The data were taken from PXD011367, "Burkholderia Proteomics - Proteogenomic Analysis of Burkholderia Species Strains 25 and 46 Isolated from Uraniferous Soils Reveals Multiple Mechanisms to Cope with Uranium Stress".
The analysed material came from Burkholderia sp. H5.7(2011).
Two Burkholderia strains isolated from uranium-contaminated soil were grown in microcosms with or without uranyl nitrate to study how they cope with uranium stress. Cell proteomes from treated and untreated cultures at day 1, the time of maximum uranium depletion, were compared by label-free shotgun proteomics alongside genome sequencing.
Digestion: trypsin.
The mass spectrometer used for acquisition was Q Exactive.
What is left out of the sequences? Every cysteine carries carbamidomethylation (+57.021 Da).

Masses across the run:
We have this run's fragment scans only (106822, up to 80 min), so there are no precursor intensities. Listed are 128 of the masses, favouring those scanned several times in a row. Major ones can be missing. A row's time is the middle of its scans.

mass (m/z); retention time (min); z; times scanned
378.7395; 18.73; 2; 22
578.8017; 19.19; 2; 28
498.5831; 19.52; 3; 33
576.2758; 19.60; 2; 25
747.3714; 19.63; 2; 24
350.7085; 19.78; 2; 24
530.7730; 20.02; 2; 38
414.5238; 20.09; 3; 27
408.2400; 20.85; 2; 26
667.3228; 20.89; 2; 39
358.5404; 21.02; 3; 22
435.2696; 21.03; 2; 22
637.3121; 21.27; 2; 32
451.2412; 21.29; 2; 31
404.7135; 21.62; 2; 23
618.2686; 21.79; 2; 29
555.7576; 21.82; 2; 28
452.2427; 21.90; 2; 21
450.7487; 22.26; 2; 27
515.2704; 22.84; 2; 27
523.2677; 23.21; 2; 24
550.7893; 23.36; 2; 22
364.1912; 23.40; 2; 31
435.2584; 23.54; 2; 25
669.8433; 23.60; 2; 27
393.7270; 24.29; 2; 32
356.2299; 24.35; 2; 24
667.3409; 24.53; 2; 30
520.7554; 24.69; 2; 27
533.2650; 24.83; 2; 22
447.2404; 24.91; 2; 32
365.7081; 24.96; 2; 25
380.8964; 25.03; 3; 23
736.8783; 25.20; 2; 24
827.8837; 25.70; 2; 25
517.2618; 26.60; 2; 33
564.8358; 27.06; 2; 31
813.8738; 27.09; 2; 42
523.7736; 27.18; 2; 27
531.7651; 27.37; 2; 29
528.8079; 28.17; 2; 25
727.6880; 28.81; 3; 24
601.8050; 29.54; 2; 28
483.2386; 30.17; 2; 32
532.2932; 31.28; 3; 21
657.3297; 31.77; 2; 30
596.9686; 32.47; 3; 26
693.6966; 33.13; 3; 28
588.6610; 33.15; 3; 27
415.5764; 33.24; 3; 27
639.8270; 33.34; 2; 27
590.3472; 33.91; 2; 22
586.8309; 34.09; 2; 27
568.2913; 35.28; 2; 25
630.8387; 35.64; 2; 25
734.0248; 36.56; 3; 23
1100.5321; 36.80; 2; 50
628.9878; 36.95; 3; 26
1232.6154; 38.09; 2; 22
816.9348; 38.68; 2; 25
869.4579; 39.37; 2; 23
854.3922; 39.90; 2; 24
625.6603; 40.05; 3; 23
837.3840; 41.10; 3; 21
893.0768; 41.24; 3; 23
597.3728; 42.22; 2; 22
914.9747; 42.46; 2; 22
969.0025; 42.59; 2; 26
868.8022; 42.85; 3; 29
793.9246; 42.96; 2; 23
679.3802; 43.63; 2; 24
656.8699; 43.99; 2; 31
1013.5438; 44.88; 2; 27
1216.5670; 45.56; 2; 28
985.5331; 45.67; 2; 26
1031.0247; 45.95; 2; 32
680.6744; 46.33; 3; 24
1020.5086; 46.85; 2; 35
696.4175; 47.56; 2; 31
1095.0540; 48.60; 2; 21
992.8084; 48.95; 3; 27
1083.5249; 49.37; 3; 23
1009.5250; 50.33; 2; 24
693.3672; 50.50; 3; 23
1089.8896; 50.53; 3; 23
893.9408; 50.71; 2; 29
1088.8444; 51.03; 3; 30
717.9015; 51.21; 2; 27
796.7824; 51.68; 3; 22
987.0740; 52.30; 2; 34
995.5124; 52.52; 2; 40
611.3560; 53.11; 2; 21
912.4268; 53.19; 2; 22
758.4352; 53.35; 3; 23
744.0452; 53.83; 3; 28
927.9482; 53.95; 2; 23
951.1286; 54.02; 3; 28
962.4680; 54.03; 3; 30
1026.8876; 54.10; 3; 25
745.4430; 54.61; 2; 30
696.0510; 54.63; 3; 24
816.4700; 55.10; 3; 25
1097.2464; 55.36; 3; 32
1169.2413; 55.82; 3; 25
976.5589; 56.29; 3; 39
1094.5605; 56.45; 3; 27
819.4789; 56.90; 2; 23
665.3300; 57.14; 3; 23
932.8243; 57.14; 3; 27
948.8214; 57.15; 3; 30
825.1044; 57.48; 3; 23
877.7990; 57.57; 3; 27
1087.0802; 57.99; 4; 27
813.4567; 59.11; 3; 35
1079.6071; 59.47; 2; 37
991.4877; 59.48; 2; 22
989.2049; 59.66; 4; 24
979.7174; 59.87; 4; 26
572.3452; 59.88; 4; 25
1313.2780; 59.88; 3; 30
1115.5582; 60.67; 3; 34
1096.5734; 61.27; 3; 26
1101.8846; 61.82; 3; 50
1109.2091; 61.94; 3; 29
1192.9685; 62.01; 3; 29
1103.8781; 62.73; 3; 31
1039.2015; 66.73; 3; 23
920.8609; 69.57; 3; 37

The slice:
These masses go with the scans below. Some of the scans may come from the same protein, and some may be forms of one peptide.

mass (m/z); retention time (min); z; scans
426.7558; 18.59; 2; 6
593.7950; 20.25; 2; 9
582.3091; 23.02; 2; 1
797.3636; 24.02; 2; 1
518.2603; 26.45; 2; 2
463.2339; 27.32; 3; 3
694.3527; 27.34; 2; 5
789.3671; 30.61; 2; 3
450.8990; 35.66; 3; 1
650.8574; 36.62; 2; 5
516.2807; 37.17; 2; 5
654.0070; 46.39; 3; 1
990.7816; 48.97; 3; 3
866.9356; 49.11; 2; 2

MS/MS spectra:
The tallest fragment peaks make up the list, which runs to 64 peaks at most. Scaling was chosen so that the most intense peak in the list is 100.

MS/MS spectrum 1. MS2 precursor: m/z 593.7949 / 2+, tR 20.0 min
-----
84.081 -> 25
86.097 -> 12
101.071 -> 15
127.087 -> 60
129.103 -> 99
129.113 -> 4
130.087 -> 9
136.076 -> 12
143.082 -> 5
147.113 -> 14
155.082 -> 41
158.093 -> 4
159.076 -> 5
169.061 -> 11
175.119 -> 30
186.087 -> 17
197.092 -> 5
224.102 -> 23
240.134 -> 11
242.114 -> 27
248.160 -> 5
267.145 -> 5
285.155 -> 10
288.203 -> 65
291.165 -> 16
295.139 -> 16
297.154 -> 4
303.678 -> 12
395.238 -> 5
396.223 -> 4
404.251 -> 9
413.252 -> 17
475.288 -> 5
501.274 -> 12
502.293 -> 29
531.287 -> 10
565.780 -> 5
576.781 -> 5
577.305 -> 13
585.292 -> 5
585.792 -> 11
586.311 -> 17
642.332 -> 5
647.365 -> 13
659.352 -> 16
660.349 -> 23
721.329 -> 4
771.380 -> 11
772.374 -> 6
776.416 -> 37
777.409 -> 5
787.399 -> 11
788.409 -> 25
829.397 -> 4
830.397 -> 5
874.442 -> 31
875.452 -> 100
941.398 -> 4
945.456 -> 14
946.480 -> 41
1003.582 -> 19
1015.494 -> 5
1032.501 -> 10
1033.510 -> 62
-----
ID: GPSASQQQDLR
Confidence: very high
Assignments: {"imm L/I": 86.097, "imm Q": 101.071, "a2": 127.087, "imm R": 129.113, "b2": 155.082, "y1-NH3": 158.093, "y1": 175.119, "b3-H2O": 224.102, "b3": 242.114, "y2": 288.203, "b4-H2O": 295.139, "y4": 531.287, "parent-NH3++": 585.292, "y5-NH3": 642.332, "y5": 659.352, "y6": 787.399, "y7": 874.442, "y8": 945.456, "y9-NH3": 1015.494, "y9": 1032.501}

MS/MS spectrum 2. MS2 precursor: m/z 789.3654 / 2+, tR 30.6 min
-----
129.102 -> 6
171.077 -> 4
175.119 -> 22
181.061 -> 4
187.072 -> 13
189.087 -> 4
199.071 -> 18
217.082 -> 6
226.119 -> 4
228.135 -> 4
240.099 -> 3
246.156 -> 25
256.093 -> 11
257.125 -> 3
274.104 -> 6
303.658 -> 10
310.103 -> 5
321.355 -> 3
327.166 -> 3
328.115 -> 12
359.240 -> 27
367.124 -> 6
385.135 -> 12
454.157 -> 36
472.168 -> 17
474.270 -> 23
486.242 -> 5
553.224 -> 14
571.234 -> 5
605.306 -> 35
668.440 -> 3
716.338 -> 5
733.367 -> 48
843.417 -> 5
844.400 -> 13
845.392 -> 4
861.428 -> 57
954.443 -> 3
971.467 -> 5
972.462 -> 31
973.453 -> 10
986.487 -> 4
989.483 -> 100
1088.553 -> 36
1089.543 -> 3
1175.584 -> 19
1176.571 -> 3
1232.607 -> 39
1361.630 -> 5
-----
ID: ESEGSVQQQMDIAR
Confidence: very high
Assignments: {"y1": 175.119, "internal-EG": 187.072, "a2": 189.087, "b2-H2O": 199.071, "b2": 217.082, "internal-VQ": 228.135, "y2": 246.156, "internal-SEG-H2O": 256.093, "internal-QQ": 257.125, "internal-SEG": 274.104, "b3-H2O": 328.115, "y3": 359.240, "b4-H2O": 385.135, "b5-H2O": 472.168, "y4": 474.270, "y8-H2O++": 486.242, "b6-H2O": 571.234, "y5": 605.306, "y6-NH3": 716.338, "y6": 733.367, "y7-H2O": 843.417, "y7-NH3": 844.400, "y7": 861.428, "y8-H2O": 971.467, "y8-NH3": 972.462, "y8": 989.483, "y9": 1088.553, "y10": 1175.584, "y11": 1232.607}

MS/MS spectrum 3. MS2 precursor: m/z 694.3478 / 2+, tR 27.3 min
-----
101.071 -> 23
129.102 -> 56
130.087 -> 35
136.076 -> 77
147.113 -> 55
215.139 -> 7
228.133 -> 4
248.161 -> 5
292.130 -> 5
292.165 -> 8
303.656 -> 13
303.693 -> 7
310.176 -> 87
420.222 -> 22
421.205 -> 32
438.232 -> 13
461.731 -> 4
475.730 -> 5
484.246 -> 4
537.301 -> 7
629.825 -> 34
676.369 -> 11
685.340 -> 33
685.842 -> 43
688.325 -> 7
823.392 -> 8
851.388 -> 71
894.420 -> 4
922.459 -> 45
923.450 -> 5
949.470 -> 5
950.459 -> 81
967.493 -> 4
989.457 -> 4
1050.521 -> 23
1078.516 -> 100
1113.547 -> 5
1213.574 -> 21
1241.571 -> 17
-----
ID: ELRDSSYVQYK
Confidence: very high
Assignments: {"imm Q": 101.071, "y1-H2O": 129.102, "y1-NH3": 130.087, "imm Y": 136.076, "y1": 147.113, "a2": 215.139, "internal-VQ": 228.133, "internal-QY": 292.130, "y2-H2O": 292.165, "y2": 310.176, "y3-H2O": 420.222, "y3-NH3": 421.205, "y3": 438.232, "b8++": 475.730, "y4": 537.301, "y10++": 629.825, "parent-H2O++": 685.340, "parent-H2O++ iso1": 685.842, "b6": 688.325, "a7": 823.392, "b7": 851.388, "a8": 922.459, "b8": 950.459, "y8": 989.457, "a9": 1050.521, "b9": 1078.516, "b10": 1241.571}

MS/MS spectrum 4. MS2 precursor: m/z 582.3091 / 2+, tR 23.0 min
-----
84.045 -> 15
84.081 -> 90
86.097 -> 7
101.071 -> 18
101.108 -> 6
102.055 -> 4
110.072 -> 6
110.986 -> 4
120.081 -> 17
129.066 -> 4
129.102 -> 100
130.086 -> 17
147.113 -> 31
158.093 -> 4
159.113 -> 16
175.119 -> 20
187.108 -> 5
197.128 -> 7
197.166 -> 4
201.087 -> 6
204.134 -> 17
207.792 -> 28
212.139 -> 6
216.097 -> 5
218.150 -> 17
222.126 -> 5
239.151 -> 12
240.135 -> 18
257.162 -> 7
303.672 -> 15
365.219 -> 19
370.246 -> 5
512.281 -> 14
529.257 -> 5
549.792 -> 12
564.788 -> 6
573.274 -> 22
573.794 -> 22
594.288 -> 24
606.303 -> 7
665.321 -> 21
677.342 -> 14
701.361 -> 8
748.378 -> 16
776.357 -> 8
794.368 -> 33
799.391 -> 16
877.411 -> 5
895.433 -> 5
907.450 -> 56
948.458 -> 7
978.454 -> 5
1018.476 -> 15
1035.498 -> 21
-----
ID: none found

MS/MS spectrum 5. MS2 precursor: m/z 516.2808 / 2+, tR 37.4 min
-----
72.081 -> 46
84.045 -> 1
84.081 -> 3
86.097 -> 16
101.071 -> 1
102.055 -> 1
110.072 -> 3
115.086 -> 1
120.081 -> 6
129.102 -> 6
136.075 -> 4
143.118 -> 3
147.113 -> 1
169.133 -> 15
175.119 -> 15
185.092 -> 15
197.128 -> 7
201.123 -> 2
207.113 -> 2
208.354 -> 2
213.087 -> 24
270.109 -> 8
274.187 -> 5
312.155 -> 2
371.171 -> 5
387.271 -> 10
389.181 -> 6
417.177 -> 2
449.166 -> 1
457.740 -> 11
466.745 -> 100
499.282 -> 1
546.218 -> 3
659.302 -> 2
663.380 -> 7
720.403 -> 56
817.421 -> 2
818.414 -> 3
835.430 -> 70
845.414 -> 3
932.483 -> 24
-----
ID: VPDGFEIVR
Confidence: very high
Assignments: {"imm V": 72.081, "imm E-H2O": 84.045, "imm L/I": 86.097, "imm E": 102.055, "imm F": 120.081, "a2": 169.133, "y1": 175.119, "internal-PD-CO": 185.092, "b2": 197.128, "internal-PD": 213.087, "internal-PDG": 270.109, "y2": 274.187, "b3": 312.155, "y3": 387.271, "internal-PDGF": 417.177, "internal-DGFE": 449.166, "y8-H2O++": 457.740, "y8++": 466.745, "y4-NH3": 499.282, "internal-PDGFE": 546.218, "internal-PDGFEI": 659.302, "y5": 663.380, "y6": 720.403, "y7-H2O": 817.421, "y7": 835.430, "y8": 932.483}

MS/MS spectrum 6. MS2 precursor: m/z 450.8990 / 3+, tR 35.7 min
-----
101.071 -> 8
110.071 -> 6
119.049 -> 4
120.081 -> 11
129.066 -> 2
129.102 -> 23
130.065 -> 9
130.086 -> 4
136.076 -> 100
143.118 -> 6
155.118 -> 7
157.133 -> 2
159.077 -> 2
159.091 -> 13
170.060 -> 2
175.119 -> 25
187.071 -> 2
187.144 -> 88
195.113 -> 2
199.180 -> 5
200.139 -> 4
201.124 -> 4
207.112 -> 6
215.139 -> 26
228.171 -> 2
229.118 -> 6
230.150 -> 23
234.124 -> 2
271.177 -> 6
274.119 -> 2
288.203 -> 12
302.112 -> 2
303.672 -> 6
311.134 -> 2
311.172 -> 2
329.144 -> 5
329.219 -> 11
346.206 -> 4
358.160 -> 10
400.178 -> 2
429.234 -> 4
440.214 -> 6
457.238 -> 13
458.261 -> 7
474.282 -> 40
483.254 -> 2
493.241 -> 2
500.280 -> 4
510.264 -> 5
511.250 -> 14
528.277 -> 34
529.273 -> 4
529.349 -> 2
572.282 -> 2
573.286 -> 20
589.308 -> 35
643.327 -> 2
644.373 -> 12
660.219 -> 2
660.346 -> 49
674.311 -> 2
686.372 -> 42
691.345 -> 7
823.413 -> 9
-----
ID: KAEQAYADWLR
Confidence: very high
Assignments: {"imm Q": 101.071, "imm Y": 136.076, "internal-AD-CO": 159.077, "imm W": 159.091, "y1": 175.119, "internal-AD": 187.071, "b2": 200.139, "y2-NH3": 271.177, "internal-DW-CO": 274.119, "y2": 288.203, "internal-DW": 302.112, "internal-AEQ-H2O": 311.134, "b3-H2O": 311.172, "internal-AEQ": 329.144, "b4-NH3": 440.214, "b4": 457.238, "y3": 474.282, "a5": 500.280, "b5-H2O": 510.264, "b5-NH3": 511.250, "b5": 528.277, "y4-NH3": 572.282, "y4": 589.308, "y5": 660.346, "b6-NH3": 674.311, "b6": 691.345, "y6": 823.413}

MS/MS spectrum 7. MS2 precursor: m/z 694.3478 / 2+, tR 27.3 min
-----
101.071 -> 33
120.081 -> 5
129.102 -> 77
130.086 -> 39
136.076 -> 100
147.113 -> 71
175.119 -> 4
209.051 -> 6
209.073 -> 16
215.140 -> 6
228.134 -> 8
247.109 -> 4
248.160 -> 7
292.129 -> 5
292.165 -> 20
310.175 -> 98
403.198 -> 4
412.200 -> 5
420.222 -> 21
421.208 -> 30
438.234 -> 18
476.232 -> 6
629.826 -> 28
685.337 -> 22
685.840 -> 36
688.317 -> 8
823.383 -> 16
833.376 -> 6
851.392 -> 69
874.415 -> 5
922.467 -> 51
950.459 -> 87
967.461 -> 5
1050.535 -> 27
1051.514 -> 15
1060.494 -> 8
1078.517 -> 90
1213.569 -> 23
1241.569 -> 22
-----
The same precursor as scan 3 and at about the same time. The peaks in common include scan 3's b7, b8, b9, b10, y1, y2, y3 and y10++.
ID: ELRDSSYVQYK
Confidence: very high
Assignments: {"imm Q": 101.071, "y1-H2O": 129.102, "y1-NH3": 130.086, "imm Y": 136.076, "y1": 147.113, "a2": 215.140, "internal-VQ": 228.134, "internal-QY": 292.129, "y2-H2O": 292.165, "y2": 310.175, "y3-H2O": 420.222, "y3-NH3": 421.208, "y3": 438.234, "y10++": 629.826, "parent-H2O++": 685.337, "parent-NH3++": 685.840, "b6": 688.317, "b7-H2O": 833.376, "b7": 851.392, "a8": 922.467, "b8": 950.459, "b9-H2O": 1060.494, "b9": 1078.517, "b10": 1241.569}

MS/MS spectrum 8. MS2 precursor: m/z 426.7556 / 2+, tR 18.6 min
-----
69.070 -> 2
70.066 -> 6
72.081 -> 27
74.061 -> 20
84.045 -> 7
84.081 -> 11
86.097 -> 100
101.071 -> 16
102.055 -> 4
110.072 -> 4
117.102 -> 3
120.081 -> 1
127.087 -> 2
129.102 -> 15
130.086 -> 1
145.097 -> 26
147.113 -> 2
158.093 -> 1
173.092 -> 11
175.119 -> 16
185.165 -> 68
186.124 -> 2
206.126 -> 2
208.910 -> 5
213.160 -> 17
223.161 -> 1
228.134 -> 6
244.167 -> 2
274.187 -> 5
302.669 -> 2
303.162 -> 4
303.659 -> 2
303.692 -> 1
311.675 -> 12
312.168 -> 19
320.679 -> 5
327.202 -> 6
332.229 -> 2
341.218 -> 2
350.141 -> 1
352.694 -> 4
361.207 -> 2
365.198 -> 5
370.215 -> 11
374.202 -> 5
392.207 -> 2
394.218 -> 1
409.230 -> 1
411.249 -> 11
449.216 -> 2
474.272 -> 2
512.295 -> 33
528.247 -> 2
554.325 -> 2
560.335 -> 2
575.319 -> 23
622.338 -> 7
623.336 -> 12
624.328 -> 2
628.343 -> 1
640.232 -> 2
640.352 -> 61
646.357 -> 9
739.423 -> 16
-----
ID: IVQTHVR
Confidence: very high
Assignments: {"imm V": 72.081, "imm T": 74.061, "imm Q-NH3": 84.045, "imm L/I": 86.097, "imm Q": 101.071, "imm H": 110.072, "y1-NH3": 158.093, "y1": 175.119, "a2": 185.165, "b2": 213.160, "internal-VQ": 228.134, "y2": 274.187, "y5-H2O++": 311.675, "y5-NH3++": 312.168, "y5++": 320.679, "b3": 341.218, "y6-H2O++": 361.207, "y6++": 370.215, "y3-NH3": 394.218, "y3": 411.249, "y4": 512.295, "y5-H2O": 622.338, "y5": 640.352, "y6": 739.423}

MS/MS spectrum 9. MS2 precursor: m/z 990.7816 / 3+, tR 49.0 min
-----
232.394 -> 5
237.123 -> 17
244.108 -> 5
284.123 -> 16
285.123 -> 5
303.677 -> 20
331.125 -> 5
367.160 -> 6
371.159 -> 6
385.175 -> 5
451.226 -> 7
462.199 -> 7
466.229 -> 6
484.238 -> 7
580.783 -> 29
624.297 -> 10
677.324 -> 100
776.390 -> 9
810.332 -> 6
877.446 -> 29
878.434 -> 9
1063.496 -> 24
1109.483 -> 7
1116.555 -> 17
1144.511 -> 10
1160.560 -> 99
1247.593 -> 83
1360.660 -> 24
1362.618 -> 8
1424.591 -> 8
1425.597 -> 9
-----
ID: TYSQDGSASQGGDLGWISPGETVPEFER
Confidence: high
Assignments: {"a2": 237.123, "internal-GW": 244.108, "internal-PGE": 284.123, "internal-SQD": 331.125, "y3": 451.226, "b4-H2O": 462.199, "internal-PGETV": 484.238, "y10++": 580.783, "y11++": 624.297, "y5": 677.324, "y6": 776.390, "b8": 810.332, "y7": 877.446, "y9": 1063.496, "y10": 1160.560, "y11": 1247.593, "y12": 1360.660, "b15": 1424.591, "b15 iso1": 1425.597}

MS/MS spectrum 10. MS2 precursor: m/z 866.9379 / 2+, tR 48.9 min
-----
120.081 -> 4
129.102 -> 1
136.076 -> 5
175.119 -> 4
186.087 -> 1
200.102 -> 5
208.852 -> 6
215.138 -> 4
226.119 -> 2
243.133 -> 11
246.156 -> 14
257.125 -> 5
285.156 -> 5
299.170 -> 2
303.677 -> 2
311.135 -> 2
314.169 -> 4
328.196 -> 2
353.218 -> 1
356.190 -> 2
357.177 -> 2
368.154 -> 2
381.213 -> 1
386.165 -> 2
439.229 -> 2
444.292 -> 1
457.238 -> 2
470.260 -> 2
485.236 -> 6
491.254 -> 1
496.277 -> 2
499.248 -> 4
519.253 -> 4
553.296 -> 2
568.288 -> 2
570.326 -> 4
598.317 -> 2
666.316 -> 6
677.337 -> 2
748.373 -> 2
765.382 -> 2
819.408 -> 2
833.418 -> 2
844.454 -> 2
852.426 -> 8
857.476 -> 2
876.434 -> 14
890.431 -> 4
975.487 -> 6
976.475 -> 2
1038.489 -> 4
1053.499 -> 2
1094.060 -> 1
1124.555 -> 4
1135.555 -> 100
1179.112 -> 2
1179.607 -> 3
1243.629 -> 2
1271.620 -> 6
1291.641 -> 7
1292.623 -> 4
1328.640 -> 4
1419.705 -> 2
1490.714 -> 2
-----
ID: IEAQGVPWSVFTGDAR
Confidence: very high
Assignments: {"imm F": 120.081, "y1": 175.119, "internal-QG": 186.087, "internal-AQ": 200.102, "a2": 215.138, "b2": 243.133, "y2": 246.156, "internal-AQG": 257.125, "internal-QGV": 285.156, "b3": 314.169, "internal-AQGV": 356.190, "internal-EAQG": 386.165, "b5": 499.248, "y5": 519.253, "y10++": 568.288, "a6": 570.326, "b6": 598.317, "y6": 666.316, "y7-NH3": 748.373, "y7": 765.382, "y8": 852.426, "y9": 1038.489, "y10": 1135.555, "y12": 1291.641, "y13": 1419.705, "y14": 1490.714}

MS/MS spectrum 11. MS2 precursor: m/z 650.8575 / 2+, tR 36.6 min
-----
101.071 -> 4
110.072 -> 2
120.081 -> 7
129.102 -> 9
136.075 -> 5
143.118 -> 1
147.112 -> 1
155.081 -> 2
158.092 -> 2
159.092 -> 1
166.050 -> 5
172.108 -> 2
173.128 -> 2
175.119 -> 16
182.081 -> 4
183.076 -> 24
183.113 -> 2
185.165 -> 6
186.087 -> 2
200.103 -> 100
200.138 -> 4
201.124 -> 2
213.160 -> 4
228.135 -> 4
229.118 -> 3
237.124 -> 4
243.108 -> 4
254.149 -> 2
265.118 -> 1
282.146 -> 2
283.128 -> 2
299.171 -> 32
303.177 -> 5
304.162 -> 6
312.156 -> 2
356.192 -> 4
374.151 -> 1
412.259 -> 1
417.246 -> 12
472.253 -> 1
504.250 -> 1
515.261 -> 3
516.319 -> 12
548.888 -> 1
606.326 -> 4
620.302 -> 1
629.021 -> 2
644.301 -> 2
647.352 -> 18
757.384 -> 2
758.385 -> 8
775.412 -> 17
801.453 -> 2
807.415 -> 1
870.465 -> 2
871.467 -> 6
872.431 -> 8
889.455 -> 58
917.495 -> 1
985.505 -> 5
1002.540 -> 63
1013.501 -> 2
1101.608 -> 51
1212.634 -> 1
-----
ID: AQVLNQMVLER
Confidence: very high
Assignments: {"imm Q": 101.071, "y1-NH3": 158.092, "a2": 172.108, "y1": 175.119, "b2-NH3": 183.076, "internal-VL-CO": 185.165, "b2": 200.103, "internal-QV-CO": 200.138, "internal-VL": 213.160, "internal-QV": 228.135, "internal-NQ": 243.108, "b3-NH3": 282.146, "b3": 299.171, "y2": 304.162, "internal-LNQ": 356.192, "internal-NQM": 374.151, "b4": 412.259, "y3": 417.246, "y4": 516.319, "y10-H2O++": 606.326, "y5": 647.352, "y6-NH3": 758.385, "y6": 775.412, "y7-NH3": 872.431, "y7": 889.455, "y8-NH3": 985.505, "y8": 1002.540, "y9": 1101.608, "y10-NH3": 1212.634}

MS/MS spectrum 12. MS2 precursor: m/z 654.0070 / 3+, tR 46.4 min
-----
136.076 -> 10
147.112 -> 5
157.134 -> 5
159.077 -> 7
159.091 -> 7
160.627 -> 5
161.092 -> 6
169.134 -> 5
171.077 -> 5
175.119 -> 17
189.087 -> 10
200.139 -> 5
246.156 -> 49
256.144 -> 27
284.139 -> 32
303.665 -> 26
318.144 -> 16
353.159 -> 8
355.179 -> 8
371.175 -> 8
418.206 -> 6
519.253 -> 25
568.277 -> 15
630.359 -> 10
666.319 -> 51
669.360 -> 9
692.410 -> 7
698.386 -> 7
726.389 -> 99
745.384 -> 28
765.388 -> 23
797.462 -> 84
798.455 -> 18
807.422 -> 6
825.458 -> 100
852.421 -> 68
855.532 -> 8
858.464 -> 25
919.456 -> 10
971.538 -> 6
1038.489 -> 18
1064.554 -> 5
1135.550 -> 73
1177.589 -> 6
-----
Against scan 10, this peptide measures about 227.14 Da heavier. The peaks in common include that scan's y1, y2, y5, y6, y7, y8, y10 and y10++. Shifted by that mass: scan 10's b5 to 726.389 (b7 here), b6 to 825.458 (b8 here).
ID: ARIEAQGVPWSVFTGDAR
Confidence: very high
Assignments: {"internal-TG": 159.077, "imm W": 159.091, "y1": 175.119, "y2": 246.156, "internal-PW-CO": 256.144, "internal-PW": 284.139, "y4": 418.206, "y5": 519.253, "y10++": 568.277, "y6": 666.319, "b6": 669.360, "b7": 726.389, "y7": 765.388, "a8": 797.462, "b8": 825.458, "y8": 852.421, "y10": 1135.550}

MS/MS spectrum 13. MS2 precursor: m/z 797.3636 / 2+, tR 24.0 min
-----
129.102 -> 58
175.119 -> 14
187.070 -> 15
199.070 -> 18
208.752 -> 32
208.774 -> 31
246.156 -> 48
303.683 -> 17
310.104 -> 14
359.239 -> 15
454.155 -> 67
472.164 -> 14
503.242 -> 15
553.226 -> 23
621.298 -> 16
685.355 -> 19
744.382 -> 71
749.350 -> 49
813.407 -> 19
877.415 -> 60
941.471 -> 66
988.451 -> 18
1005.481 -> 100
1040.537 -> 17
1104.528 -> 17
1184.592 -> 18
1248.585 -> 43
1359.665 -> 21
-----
Compared with scan 2, the neutral mass is about 16.00 Da heavier. The peaks in common include scan 2's y1, y2 and y3. Moved by the same mass: scan 2's y5 to 621.298, y6 to 749.350, y7 to 877.415, y8 to 1005.481, y9 to 1104.528.
ID: ESEGSVQQQM(+15.99)DIAR
Confidence: very high
Assignments: {"y1": 175.119, "internal-EG": 187.070, "b2-H2O": 199.070, "y2": 246.156, "y3": 359.239, "b5-H2O": 472.164, "y8++": 503.242, "y5": 621.298, "y6-CH4SO": 685.355, "y6": 749.350, "y7": 877.415, "y8-CH4SO": 941.471, "y8-NH3": 988.451, "y8": 1005.481, "y9-CH4SO": 1040.537, "y9": 1104.528, "y11-CH4SO": 1184.592, "y11": 1248.585}

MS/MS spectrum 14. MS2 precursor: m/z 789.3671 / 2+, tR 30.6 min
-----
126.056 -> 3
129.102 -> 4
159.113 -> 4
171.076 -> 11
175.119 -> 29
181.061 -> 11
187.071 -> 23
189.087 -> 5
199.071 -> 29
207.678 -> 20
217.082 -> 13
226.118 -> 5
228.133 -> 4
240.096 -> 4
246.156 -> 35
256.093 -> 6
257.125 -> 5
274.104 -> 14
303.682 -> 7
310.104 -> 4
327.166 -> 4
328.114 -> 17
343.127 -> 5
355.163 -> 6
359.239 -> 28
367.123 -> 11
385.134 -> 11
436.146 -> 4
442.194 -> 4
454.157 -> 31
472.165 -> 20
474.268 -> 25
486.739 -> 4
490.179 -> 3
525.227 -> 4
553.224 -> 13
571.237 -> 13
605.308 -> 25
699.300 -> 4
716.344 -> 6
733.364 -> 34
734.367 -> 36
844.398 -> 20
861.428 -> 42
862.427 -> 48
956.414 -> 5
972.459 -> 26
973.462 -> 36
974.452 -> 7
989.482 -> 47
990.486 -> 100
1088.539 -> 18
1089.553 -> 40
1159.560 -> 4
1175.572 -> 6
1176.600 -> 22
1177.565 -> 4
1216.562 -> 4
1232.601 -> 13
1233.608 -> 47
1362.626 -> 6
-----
Same precursor as scan 2 and at about the same time. Recurring here: scan 2's y4, y5, y6, y7, y8, y9, y10 and y11.
ID: ESEGSVQQQMDIAR
Confidence: very high
Assignments: {"y1": 175.119, "internal-EG": 187.071, "a2": 189.087, "b2-H2O": 199.071, "b2": 217.082, "internal-VQ": 228.133, "y2": 246.156, "internal-SEG-H2O": 256.093, "internal-QQ": 257.125, "internal-SEG": 274.104, "b3-H2O": 328.114, "y3": 359.239, "b4-H2O": 385.134, "b5-H2O": 472.165, "y4": 474.268, "y8-NH3++": 486.739, "b5": 490.179, "b6-H2O": 571.237, "y5": 605.308, "b7-H2O": 699.300, "y6-NH3": 716.344, "y6": 733.364, "y7-NH3": 844.398, "y7": 861.428, "y8-NH3": 972.459, "y8": 989.482, "y9": 1088.539, "y10": 1175.572, "y11": 1232.601}

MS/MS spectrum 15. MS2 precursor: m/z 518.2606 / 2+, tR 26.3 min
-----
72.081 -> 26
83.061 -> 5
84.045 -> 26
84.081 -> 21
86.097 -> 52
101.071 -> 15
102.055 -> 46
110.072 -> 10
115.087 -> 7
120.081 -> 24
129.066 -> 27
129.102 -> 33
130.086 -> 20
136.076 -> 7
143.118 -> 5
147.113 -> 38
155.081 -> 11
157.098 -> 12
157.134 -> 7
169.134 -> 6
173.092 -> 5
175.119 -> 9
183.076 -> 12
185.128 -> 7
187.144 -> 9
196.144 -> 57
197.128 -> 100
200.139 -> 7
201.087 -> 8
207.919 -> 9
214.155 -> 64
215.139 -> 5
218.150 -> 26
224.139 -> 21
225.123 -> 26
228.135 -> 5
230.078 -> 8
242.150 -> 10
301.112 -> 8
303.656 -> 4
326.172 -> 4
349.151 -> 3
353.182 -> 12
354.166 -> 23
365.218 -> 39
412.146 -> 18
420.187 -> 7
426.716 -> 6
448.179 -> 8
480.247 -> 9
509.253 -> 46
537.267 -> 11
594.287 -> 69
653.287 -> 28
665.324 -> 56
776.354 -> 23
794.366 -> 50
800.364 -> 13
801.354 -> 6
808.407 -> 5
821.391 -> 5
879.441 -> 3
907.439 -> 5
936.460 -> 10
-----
ID: unknown

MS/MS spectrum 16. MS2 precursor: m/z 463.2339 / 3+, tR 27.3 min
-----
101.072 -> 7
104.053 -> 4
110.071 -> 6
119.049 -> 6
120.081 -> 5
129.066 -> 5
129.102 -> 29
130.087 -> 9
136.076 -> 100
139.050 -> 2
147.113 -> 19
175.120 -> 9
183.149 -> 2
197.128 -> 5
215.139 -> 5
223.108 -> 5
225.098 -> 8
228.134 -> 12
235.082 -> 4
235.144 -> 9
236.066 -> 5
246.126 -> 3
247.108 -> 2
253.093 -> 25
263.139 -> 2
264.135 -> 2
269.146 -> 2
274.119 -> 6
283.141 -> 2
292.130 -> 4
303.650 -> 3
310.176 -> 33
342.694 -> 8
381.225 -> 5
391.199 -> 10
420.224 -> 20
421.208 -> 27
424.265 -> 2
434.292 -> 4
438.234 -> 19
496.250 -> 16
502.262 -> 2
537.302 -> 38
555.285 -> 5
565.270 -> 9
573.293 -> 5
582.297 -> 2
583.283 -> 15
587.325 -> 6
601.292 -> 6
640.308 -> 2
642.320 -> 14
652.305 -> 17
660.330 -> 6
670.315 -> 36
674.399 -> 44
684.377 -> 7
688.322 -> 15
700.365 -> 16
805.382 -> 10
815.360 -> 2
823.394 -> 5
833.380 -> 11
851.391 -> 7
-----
The same neutral mass as scan 3, in a different charge state and at about the same time. Recurring here: that scan's b6, b7, y1, y2, y3 and y4.
ID: ELRDSSYVQYK
Confidence: very high
Assignments: {"imm Q": 101.072, "y1-H2O": 129.102, "y1-NH3": 130.087, "imm Y": 136.076, "y1": 147.113, "a2": 215.139, "internal-VQ": 228.134, "internal-YV-CO": 235.144, "internal-YV": 263.139, "internal-QY-CO": 264.135, "internal-QY": 292.130, "y2": 310.176, "b3-H2O": 381.225, "internal-YVQ": 391.199, "y3-H2O": 420.224, "y3-NH3": 421.208, "y3": 438.234, "b4-H2O": 496.250, "y4": 537.302, "b5-H2O": 583.283, "b5": 601.292, "a6": 660.330, "b6-H2O": 670.315, "b6": 688.322, "y5": 700.365, "a7": 823.394, "b7-H2O": 833.380, "b7": 851.391}

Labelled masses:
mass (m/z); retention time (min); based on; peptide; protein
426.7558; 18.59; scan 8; IVQTHVR; surA
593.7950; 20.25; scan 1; GPSASQQQDLR; surA
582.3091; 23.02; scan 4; unknown; -
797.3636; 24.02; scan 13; ESEGSVQQQM(+15.99)DIAR; surA
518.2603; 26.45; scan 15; unknown; -
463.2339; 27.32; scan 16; ELRDSSYVQYK; a variant or close relative of surA
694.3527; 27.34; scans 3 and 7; ELRDSSYVQYK; a variant or close relative of surA
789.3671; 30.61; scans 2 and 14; ESEGSVQQQMDIAR; surA
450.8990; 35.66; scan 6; KAEQAYADWLR; surA
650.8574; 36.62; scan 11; AQVLNQMVLER; surA
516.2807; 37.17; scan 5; VPDGFEIVR; surA
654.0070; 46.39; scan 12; ARIEAQGVPWSVFTGDAR; surA
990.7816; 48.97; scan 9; TYSQDGSASQGGDLGWISPGETVPEFER; surA
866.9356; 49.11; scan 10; IEAQGVPWSVFTGDAR; surA

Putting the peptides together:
- Scans 1, 2, 3, 5, 6, 7, 8, 9, 10, 11, 12, 13, 14 and 16: 10 peptides of Chaperone SurA (surA, A0ABD6Q915, Burkholderia ubonensis) or of its close relatives.